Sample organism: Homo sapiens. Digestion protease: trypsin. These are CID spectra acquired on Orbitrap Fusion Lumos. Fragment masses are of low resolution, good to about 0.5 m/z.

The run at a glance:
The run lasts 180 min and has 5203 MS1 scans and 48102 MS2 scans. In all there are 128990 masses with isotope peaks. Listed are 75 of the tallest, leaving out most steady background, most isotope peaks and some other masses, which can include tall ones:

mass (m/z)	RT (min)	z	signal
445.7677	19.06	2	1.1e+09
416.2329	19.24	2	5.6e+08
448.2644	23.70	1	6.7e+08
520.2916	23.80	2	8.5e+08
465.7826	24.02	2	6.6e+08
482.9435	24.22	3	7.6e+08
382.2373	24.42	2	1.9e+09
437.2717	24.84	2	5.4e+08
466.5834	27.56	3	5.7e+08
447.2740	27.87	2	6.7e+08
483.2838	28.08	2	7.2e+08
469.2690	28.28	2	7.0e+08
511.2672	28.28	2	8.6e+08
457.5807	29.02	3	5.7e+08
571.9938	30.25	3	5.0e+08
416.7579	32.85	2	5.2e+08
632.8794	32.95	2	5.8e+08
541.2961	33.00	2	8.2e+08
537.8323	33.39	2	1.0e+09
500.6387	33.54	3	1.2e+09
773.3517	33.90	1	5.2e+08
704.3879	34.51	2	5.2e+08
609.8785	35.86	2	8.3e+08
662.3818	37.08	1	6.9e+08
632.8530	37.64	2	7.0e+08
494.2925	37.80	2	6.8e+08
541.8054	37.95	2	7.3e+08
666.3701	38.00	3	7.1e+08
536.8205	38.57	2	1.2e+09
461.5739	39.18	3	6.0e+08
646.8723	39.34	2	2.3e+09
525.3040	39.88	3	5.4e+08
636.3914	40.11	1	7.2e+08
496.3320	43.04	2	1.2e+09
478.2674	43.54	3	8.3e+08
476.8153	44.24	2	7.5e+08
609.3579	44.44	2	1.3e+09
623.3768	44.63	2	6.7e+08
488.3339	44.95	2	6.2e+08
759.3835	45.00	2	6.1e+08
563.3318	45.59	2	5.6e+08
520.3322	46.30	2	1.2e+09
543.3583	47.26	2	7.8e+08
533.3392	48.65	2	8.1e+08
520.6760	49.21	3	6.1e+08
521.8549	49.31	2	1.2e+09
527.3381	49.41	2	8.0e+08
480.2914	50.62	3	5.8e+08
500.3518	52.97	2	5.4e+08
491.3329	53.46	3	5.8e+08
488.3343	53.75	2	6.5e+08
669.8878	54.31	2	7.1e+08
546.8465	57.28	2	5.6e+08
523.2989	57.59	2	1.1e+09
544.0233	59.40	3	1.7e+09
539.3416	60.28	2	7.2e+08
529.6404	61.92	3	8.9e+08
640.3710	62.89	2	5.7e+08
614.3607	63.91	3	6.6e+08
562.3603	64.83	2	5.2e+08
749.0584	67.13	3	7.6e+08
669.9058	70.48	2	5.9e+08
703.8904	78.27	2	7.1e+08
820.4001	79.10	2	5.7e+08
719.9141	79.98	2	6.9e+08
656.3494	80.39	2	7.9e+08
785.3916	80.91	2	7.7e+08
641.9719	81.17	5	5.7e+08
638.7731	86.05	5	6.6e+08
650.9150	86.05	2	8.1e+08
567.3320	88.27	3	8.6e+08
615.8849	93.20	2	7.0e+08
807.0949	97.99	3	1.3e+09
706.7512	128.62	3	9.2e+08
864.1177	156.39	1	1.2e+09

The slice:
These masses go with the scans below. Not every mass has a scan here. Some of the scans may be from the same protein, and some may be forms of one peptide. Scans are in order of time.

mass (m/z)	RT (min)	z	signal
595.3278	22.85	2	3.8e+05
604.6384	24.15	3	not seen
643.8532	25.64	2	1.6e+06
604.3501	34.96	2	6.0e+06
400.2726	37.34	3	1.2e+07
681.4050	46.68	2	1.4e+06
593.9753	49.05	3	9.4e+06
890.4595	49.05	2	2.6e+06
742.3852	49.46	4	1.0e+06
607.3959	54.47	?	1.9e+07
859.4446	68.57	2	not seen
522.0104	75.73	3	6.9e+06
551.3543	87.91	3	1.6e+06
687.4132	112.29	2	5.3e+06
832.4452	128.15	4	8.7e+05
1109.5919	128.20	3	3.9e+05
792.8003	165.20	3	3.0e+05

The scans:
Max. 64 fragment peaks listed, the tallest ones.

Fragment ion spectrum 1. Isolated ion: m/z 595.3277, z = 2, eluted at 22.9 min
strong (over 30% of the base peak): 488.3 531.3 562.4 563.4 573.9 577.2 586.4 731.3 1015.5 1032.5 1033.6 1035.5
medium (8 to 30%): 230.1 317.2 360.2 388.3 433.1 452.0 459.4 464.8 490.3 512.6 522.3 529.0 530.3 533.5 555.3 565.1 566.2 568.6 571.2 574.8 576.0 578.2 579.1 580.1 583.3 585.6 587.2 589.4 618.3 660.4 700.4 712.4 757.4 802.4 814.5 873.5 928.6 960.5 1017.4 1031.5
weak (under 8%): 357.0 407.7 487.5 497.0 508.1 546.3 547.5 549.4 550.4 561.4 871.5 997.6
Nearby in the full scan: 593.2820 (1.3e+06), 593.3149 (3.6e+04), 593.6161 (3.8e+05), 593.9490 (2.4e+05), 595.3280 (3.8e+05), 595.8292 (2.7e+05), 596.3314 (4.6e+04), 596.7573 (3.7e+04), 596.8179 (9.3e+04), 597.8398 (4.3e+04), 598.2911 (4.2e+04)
Best candidate: [+229.1629]-SAAAGLGGGGSR
Match confidence: very strong, 99%
Close rivals: nothing close
From: Oxysterol-binding protein-related protein 10 (OSBPL10, Q9BXB5)
Ions assigned: 586.4 p-H2O++; 731.3 y9; 1015.5 b11; 873.5 y11; 700.4 b6; 802.4 y10; 530.3 b4; 459.4 b3; 388.3 b2; 660.4 y8; 317.2 b1; 757.4 b7; 490.3 y6; 814.5 b8; 433.1 y5; 928.6 b10; 360.2 a2; 871.5 b9; 997.6 b11-H2O

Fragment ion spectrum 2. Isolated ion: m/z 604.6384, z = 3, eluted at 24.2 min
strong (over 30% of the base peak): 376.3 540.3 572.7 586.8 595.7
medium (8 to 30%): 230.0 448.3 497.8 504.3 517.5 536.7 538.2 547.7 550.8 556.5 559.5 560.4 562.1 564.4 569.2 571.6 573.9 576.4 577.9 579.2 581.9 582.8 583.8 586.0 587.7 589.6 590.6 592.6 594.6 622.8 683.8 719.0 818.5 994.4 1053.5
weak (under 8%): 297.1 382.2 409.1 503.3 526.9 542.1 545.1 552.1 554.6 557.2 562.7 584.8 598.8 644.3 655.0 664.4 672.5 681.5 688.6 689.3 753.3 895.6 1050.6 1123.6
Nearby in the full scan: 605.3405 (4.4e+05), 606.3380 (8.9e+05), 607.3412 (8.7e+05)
Best candidate: [+229.1629]-EM[+15.9949]M[+15.9949]NQVEGQQK[+229.1629]
Match confidence: strong, 90%
Close rivals: nothing close
From: Oxysterol-binding protein-related protein 10 (OSBPL10, Q9BXB5)
Ions assigned: 376.3 y1; 497.8 b6++; 504.3 y2; 994.4 b6; 581.9 b8-H2O++; 448.3 b5++; 818.5 y5; 895.6 b5; 655.0 b9++; 689.3 y4; 1123.6 b7; 672.5 y4-NH3; 598.8 p-H2O+++

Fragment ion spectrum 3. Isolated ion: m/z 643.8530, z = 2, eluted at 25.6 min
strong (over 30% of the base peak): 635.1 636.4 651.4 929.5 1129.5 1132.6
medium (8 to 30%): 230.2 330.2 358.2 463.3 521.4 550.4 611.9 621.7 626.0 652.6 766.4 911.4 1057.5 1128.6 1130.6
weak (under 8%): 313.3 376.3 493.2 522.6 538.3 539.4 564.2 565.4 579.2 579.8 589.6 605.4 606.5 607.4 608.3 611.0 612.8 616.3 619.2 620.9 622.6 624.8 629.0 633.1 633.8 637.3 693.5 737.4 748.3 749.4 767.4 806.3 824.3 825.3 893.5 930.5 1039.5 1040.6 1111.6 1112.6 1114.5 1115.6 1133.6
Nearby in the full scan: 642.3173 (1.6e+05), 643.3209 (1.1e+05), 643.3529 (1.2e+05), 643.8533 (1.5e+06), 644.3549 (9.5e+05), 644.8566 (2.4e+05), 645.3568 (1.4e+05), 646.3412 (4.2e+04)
Best candidate: [+229.1629]-QYDTSSK[+229.1629]
Match confidence: very strong, 99%
Close rivals: nothing close
From: AF4/FMR2 family member 1 (AFF1, P51825)
Ions assigned: 636.4 b3; 651.4 y4; 929.5 y6; 635.1 p-H2O++; 358.2 b1; 766.4 y5; 521.4 b2; 463.3 y2; 911.4 b6; 550.4 y3; 330.2 a1; 652.6 y4 isotope; 376.3 y1; 824.3 b5; 637.3 b3 isotope; 737.4 b4; 493.2 a2; 930.5 y6 isotope; 619.2 b3-NH3; 749.4 y5-NH3; 893.5 b6-H2O; 748.3 y5-H2O; 767.4 y5 isotope; 825.3 b5 isotope; 806.3 b5-H2O

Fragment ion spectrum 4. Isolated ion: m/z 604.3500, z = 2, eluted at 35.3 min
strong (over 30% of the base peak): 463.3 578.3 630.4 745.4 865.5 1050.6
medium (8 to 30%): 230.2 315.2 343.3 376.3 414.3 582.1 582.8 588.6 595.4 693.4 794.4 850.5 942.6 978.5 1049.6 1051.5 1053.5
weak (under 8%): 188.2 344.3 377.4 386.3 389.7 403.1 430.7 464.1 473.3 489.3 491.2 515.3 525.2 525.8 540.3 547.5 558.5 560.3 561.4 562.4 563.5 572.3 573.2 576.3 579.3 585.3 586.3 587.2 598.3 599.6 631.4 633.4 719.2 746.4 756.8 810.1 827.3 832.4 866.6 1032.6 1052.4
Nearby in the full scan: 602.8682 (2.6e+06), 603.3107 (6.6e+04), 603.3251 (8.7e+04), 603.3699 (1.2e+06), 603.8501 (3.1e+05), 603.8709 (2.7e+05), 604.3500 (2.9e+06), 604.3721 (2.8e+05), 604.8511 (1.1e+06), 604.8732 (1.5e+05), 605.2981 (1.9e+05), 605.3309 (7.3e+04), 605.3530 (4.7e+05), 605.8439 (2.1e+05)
Best candidate: [+229.1629]-IATDDSK[+229.1629]
Match confidence: very strong, 99%
Close rivals: nothing close
From: Ornithine decarboxylase (ODC1, P11926)
Ions assigned: 745.4 b5; 463.3 y2; 865.5 y6; 630.4 b4; 578.3 y3; 794.4 y5; 595.4 p-H2O++; 343.3 b1; 414.3 b2; 315.2 a1; 693.4 y4; 376.3 y1; 515.3 b3; 746.4 b5 isotope; 464.1 y2 isotope; 579.3 y3 isotope; 631.4 b4 isotope; 560.3 y3-H2O; 832.4 b6; 386.3 a2; 866.6 y6 isotope; 377.4 y1 isotope

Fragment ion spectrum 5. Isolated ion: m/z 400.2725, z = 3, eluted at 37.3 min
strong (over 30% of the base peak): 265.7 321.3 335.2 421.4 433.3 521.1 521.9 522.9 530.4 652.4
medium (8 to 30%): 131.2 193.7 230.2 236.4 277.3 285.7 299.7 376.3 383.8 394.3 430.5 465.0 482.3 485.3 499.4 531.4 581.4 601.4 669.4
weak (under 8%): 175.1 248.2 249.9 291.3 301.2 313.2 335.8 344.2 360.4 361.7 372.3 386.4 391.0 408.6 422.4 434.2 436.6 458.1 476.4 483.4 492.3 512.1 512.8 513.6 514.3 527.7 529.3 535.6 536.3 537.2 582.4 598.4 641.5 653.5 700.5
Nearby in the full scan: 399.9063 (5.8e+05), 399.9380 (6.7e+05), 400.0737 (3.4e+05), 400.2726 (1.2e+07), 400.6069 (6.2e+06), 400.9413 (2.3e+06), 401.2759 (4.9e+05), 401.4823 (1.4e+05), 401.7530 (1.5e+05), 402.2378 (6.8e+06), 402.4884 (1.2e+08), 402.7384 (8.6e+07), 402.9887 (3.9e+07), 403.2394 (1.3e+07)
Best candidate: [+229.1629]-RLLGPGK[+229.1629]
Match confidence: moderate, 75%
Close rivals: nothing close
Ions assigned: 530.4 y3; 265.7 y3++; 433.3 y2; 335.2 b4++; 482.3 b2-NH3; 376.3 y1; 669.4 b4; 531.4 y3 isotope; 193.7 b1++; 499.4 b2; 383.8 b5++; 394.3 p-H2O+++; 386.4 b1; 434.2 y2 isotope; 700.5 y5; 483.4 b2-NH3 isotope

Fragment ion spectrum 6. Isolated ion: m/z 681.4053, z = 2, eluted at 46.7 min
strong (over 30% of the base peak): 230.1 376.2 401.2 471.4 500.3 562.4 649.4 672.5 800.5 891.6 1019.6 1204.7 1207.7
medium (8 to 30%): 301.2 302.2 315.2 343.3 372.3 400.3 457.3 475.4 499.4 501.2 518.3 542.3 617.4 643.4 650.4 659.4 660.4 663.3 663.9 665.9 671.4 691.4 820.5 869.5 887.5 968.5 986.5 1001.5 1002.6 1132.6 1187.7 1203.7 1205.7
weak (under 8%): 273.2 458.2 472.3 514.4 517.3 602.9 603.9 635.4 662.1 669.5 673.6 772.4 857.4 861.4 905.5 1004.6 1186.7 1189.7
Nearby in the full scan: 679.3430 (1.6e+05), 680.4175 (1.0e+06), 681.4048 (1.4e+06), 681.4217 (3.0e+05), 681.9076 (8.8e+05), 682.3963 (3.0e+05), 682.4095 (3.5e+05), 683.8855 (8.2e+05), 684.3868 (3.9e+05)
Best candidate: [+229.1629]-IQAEESVK[+229.1629]
Match confidence: very strong, 99%
Close rivals: nothing close
From: Centrosomal protein of 57 kDa (CEP57, Q86XR8)
Ions assigned: 672.5 p-H2O++; 1019.6 y7; 891.6 y6; 562.4 y3; 376.2 y1; 471.4 b2; 800.5 b5; 343.3 b1; 820.5 y5; 691.4 y4; 986.5 b7; 1002.6 y7-NH3; 1001.5 y7-H2O; 671.4 b4; 887.5 b6; 475.4 y2; 542.3 b3; 968.5 b7-H2O; 315.2 a1; 869.5 b6-H2O; 643.4 a4; 457.3 y2-H2O; 472.3 b2 isotope; 514.4 a3; 772.4 a5

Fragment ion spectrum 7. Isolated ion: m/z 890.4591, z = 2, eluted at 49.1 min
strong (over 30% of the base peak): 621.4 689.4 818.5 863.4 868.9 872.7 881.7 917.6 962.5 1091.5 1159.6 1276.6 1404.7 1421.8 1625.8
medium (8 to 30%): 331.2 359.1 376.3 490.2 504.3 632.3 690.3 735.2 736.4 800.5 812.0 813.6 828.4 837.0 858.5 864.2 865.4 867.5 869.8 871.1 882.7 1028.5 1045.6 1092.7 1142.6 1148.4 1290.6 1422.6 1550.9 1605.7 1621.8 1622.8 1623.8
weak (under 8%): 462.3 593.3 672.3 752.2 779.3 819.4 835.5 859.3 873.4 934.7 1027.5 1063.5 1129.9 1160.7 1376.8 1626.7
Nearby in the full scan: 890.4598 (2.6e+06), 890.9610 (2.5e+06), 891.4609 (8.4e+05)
Relative to scan 2, this peptide measures about 31.99 Da lighter. Recurring here: that scan's y1, y2, y4 and y5. Shifted by that mass: that scan's b5 to 863.4, b6 to 962.5, b7 to 1091.5.
Best candidate: [+229.1629]-EMMNQVEGQQK[+229.1629]
Match confidence: very strong, 99%
Close rivals: nothing close
From: Oxysterol-binding protein-related protein 10 (OSBPL10, Q9BXB5)
Ions assigned: 689.4 y4; 1091.5 b7; 881.7 p-H2O++; 818.5 y5; 863.4 b5; 962.5 b6; 917.6 y6; 1159.6 y8; 1421.8 y10; 1404.7 b10; 621.4 b3; 1276.6 b9; 735.2 b4; 376.3 y1; 1045.6 y7; 1290.6 y9; 359.1 b1; 504.3 y2; 490.2 b2; 1142.6 y8-NH3; 800.5 y5-H2O; 1148.4 b8; 1422.6 y10 isotope; 331.2 a1; 632.3 y3; 1092.7 b7 isotope; 864.2 b5 isotope; 736.4 b4 isotope; 690.3 y4 isotope; 1028.5 y7-NH3; 1160.7 y8 isotope; 672.3 y4-NH3; 593.3 a3; 835.5 a5; 1376.8 a10; 1027.5 y7-H2O; 1063.5 a7; 819.4 y5 isotope; 462.3 a2

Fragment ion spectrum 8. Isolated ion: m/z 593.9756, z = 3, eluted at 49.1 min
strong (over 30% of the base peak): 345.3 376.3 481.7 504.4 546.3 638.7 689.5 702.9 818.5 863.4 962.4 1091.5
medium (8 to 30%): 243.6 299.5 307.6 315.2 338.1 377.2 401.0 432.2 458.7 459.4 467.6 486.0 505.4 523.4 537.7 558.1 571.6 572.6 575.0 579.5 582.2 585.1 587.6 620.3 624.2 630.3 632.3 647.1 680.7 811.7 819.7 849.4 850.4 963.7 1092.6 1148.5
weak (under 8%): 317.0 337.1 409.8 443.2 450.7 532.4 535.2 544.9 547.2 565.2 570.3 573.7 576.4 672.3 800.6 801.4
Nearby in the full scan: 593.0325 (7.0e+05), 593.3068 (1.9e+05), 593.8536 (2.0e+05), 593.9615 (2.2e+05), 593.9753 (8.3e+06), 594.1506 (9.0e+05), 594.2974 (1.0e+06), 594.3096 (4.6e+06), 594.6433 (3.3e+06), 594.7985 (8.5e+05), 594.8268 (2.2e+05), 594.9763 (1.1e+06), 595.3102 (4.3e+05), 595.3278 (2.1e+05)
Same neutral mass as scan 7, at another charge and at about the same time. Recurring here: that scan's b5, b6, b7, b8, y1, y2, y4 and y5.
Best candidate: [+229.1629]-EMMNQVEGQQK[+229.1629]
Match confidence: very strong, 99%
Close rivals: nothing close
From: Oxysterol-binding protein-related protein 10 (OSBPL10, Q9BXB5)
Ions assigned: 481.7 b6++; 376.3 y1; 546.3 b7++; 702.9 b10++; 504.4 y2; 962.4 b6; 689.5 y4; 863.4 b5; 818.5 y5; 638.7 b9++; 1091.5 b7; 345.3 y4++; 575.0 b8++; 432.2 b5++; 523.4 y7++; 819.7 y5 isotope; 1148.5 b8; 459.4 y6++; 505.4 y2 isotope; 377.2 y1 isotope; 1092.6 b7 isotope; 800.6 y5-H2O; 317.0 y3++; 409.8 y5++

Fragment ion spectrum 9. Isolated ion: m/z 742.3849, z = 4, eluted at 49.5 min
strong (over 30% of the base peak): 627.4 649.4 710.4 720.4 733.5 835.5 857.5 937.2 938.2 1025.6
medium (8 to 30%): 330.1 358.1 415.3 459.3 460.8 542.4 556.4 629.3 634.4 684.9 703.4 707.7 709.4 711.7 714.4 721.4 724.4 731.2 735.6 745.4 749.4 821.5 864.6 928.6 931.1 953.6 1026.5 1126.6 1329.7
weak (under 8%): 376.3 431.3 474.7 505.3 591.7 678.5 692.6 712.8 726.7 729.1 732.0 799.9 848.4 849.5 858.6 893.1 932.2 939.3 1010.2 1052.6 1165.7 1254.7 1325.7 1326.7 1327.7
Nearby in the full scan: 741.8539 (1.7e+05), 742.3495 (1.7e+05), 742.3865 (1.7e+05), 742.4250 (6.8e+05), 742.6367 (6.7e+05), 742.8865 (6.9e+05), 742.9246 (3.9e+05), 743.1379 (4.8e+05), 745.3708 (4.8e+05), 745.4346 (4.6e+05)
Best candidate: [+229.1629]-K[+229.1629]NSC[+57.0215]YADGDEDYK[+229.1629]VEEK[+229.1629]
Match confidence: very strong, 99%
Close rivals: nothing close
From: A-kinase anchor protein 11 (AKAP11, Q9UKA4)
Ions assigned: 627.4 y6++; 857.5 b11++; 649.4 b7++; 733.5 y4; 835.5 y10++; 735.6 b9++; 928.6 y12++; 821.5 b15+++; 749.4 y8++; 864.6 b16+++; 634.4 y3; 556.4 b5++; 745.4 b13+++; 684.9 y7++; 1010.2 y13++; 376.3 y1; 848.4 b11-H2O++; 893.1 y11++; 505.3 y2; 1165.7 b6-NH3; 799.9 b10++; 474.7 b4++

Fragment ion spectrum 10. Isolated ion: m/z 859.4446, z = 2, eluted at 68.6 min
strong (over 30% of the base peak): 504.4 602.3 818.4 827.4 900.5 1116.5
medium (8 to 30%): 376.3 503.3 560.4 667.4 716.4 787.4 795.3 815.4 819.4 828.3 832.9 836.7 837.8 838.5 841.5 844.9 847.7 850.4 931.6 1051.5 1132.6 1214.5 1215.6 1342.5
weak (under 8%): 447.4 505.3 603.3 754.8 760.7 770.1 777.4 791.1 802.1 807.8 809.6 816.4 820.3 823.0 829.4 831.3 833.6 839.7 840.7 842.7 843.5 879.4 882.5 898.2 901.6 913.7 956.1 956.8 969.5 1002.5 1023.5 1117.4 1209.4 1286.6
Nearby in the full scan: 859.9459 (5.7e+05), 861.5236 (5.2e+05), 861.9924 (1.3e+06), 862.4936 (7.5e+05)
Best candidate: [+229.1629]-DSAVNAIC[+47.9847]YGAK[+229.1629]
Match confidence: strong, 90%
Close rivals: nothing close
From: H/ACA ribonucleoprotein complex subunit DKC1 (DKC1, O60832)
Ions assigned: 900.5 b7; 818.4 y5; 1116.5 y8; 602.3 b4; 504.4 y3; 1214.5 b9; 376.3 y1; 850.4 p-H2O++; 667.4 y4; 1342.5 b11; 1215.6 y9; 787.4 b6; 931.6 y6; 716.4 b5; 819.4 y5 isotope; 503.3 b3; 1051.5 b8; 447.4 y2; 882.5 b7-H2O; 1117.4 y8 isotope; 603.3 b4 isotope; 1002.5 y7; 901.6 b7 isotope; 1286.6 y10; 505.3 y3 isotope; 1023.5 a8

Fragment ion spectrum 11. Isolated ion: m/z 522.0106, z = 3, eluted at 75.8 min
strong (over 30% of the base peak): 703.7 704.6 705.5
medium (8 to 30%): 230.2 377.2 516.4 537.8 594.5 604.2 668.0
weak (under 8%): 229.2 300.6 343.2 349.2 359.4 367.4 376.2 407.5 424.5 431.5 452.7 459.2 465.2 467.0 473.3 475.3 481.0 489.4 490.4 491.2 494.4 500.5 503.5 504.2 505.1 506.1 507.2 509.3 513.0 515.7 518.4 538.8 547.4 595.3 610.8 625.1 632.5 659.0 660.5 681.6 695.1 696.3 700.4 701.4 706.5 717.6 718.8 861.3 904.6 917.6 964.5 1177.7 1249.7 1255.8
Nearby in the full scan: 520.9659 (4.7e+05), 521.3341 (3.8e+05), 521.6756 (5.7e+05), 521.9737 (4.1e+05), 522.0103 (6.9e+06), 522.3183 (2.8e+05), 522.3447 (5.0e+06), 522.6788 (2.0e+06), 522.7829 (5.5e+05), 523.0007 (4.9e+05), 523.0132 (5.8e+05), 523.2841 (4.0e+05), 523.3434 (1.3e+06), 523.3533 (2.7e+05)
Best candidate: [+229.1629]-FLGIGNK[+229.1629]K[+229.1629]
Match confidence: strong, 85%
Close rivals: nothing close
Ions assigned: 594.5 y7++; 537.8 y6++; 377.2 b1; 516.4 p-H2O+++; 452.7 y4++; 490.4 b2; 509.3 y5++; 547.4 b3; 376.2 y1; 904.6 y4; 660.5 b4; 367.4 y2++; 349.2 a1

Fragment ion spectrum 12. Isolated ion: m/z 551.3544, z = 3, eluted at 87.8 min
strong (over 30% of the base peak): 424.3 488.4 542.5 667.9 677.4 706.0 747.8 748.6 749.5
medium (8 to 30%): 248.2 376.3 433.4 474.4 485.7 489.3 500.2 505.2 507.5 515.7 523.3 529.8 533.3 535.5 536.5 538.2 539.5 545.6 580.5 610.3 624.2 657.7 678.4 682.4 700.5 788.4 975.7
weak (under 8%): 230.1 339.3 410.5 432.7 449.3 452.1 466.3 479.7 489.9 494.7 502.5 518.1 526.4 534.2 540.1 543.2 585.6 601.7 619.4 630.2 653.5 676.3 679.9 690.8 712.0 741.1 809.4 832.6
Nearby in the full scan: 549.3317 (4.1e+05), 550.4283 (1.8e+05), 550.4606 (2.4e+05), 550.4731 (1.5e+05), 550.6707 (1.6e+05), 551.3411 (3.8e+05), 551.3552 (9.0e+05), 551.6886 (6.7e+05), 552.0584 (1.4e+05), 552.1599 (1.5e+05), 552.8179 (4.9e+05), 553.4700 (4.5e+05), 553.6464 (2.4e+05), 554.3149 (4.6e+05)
Best candidate: [+229.1629]-K[+229.1629]LFQPFGK[+229.1629]
Match confidence: very strong, 99%
Close rivals: nothing close
From: Zinc finger protein 638 (ZNF638, Q14966)
Ions assigned: 488.4 b4++; 677.4 y4; 424.3 b3++; 545.6 p-H2O+++; 533.3 y7++; 678.4 y4 isotope; 433.4 y2; 975.7 b4; 610.3 b6++; 580.5 y3; 376.3 y1; 700.5 b2; 339.3 y4++

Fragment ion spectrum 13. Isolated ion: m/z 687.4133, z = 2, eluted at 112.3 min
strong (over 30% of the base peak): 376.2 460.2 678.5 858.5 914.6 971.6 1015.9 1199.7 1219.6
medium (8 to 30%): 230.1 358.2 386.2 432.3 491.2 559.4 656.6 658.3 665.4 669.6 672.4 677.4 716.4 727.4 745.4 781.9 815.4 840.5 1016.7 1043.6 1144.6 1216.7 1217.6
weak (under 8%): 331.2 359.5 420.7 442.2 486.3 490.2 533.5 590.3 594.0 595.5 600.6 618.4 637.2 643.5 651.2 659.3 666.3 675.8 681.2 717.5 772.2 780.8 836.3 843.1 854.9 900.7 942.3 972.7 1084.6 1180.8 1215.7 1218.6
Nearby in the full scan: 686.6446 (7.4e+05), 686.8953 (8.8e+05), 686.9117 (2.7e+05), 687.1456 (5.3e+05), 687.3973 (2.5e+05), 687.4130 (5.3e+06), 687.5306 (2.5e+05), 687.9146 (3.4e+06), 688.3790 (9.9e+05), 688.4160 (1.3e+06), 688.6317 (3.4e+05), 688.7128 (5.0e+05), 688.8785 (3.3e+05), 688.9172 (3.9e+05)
Best candidate: [+229.1629]-TEVVSLLLDR
Match confidence: very strong, 99%
Close rivals: nothing close
From: Ankyrin repeat domain-containing protein 17 (ANKRD17, O75179)
Ions assigned: 1199.7 b9; 678.5 p-H2O++; 971.6 b7; 914.6 y8; 858.5 b6; 460.2 b2; 559.4 b3; 815.4 y7; 1043.6 y9; 716.4 y6; 745.4 b5; 840.5 b6-H2O; 658.3 b4; 727.4 b5-H2O; 386.2 y3-NH3; 432.3 a2; 1084.6 b8; 331.2 b1; 717.5 y6 isotope; 972.7 b7 isotope; 659.3 b4 isotope; 442.2 b2-H2O

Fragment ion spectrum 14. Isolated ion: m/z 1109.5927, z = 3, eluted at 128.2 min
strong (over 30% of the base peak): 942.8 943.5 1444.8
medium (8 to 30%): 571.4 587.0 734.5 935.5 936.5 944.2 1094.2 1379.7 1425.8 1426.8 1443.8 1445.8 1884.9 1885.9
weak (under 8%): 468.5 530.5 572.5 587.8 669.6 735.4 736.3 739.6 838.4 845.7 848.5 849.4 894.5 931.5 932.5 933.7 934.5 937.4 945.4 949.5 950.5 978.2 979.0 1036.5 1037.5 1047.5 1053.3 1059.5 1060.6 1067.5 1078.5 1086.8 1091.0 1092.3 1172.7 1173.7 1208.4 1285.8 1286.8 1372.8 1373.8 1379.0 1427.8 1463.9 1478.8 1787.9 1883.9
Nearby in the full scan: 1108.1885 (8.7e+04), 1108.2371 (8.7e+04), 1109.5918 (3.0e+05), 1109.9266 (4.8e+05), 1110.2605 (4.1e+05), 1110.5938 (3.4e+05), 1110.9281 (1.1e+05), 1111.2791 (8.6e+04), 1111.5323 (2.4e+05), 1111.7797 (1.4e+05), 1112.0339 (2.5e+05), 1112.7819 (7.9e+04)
Best candidate: [+229.1629]-LLDYPNNLLSAPPPDVTQLTPPSHDLNR
Match confidence: very strong, 99%
Close rivals: nothing close
From: Ankyrin repeat domain-containing protein 17 (ANKRD17, O75179)
Ions assigned: 942.8 y17++; 935.5 y8; 1443.8 b11; 587.0 b8++; 936.5 y8 isotope; 1425.8 b11-H2O; 571.4 b3; 734.5 b4; 1379.0 y25++; 1036.5 y9; 978.2 y18++; 1883.9 y17; 1059.5 b7; 1172.7 b8; 572.5 b3 isotope; 739.6 y13++; 1173.7 b8 isotope; 1372.8 b10; 1060.6 b7 isotope; 838.4 y7; 1285.8 b9; 845.7 y15++

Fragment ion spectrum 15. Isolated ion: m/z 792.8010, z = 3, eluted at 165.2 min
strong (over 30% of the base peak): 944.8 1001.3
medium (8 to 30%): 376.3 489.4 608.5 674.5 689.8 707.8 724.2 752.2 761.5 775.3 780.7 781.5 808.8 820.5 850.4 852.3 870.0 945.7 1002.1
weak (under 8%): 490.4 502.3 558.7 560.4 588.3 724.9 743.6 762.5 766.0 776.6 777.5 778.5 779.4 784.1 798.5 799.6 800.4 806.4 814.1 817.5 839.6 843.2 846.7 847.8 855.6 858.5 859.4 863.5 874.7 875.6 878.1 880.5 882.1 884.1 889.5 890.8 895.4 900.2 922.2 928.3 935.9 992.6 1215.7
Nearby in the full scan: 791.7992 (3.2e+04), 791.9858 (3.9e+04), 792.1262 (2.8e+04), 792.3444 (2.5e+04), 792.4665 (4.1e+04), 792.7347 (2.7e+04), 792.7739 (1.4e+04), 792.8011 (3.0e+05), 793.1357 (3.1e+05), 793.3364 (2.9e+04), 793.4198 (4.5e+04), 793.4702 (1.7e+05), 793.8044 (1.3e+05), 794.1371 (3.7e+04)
Best candidate: [+229.1629]-AISGLANFLVSEALSNALK[+229.1629]
Match confidence: very strong, 99%
Close rivals: nothing close
From: A-kinase anchor protein 11 (AKAP11, Q9UKA4)
Ions assigned: 944.8 b17++; 1001.3 b18++; 752.2 b13++ or y12-H2O++; 376.3 y1; 489.4 y2; 808.8 b14++; 608.5 b10++; 674.5 y4; 852.3 b15++; 761.5 y5; 560.4 y3; 490.4 y2 isotope; 839.6 b7-NH3; 1215.7 b10; 874.7 y6

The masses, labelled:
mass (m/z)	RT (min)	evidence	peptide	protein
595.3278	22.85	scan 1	[+229.1629]-SAAAGLGGGGSR	OSBPL10
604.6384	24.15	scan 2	[+229.1629]-EM[+15.9949]M[+15.9949]NQVEGQQK[+229.1629]	OSBPL10
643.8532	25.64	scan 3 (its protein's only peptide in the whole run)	[+229.1629]-QYDTSSK[+229.1629]	AFF1 (rests on one peptide)
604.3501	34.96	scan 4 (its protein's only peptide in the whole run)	[+229.1629]-IATDDSK[+229.1629]	ODC1 (rests on one peptide)
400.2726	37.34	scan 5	[+229.1629]-RLLGPGK[+229.1629] (uncertain)	-
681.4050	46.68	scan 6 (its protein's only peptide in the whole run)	[+229.1629]-IQAEESVK[+229.1629]	CEP57 (rests on one peptide)
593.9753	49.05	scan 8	[+229.1629]-EMMNQVEGQQK[+229.1629]	OSBPL10
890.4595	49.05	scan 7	[+229.1629]-EMMNQVEGQQK[+229.1629]	OSBPL10
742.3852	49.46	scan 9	[+229.1629]-K[+229.1629]NSC[+57.0215]YADGDEDYK[+229.1629]VEEK[+229.1629]	AKAP11
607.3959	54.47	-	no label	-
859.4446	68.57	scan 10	[+229.1629]-DSAVNAIC[+47.9847]YGAK[+229.1629]	DKC1
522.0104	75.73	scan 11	[+229.1629]-FLGIGNK[+229.1629]K[+229.1629]	-
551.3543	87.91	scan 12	[+229.1629]-K[+229.1629]LFQPFGK[+229.1629]	ZNF638
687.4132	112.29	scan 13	[+229.1629]-TEVVSLLLDR	ANKRD17
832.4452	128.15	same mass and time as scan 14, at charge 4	[+229.1629]-LLDYPNNLLSAPPPDVTQLTPPSHDLNR	ANKRD17
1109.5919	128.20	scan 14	[+229.1629]-LLDYPNNLLSAPPPDVTQLTPPSHDLNR	ANKRD17
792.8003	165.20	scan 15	[+229.1629]-AISGLANFLVSEALSNALK[+229.1629]	AKAP11

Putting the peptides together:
- Scans 1, 2, 7 and 8: 2 peptides of Oxysterol-binding protein-related protein 10 (OSBPL10, Q9BXB5). These scans cover residues 44-55 and 243-253 of its 764 residues.
- Scans 9 and 15: 2 peptides of A-kinase anchor protein 11 (AKAP11, Q9UKA4). These scans cover residues 611-629 and 1287-1303 of its 1901 residues.
- Scans 13 and 14: 2 peptides of Ankyrin repeat domain-containing protein 17 (ANKRD17, O75179). These scans cover residues 716-743 and 1265-1274 of its 2603 residues.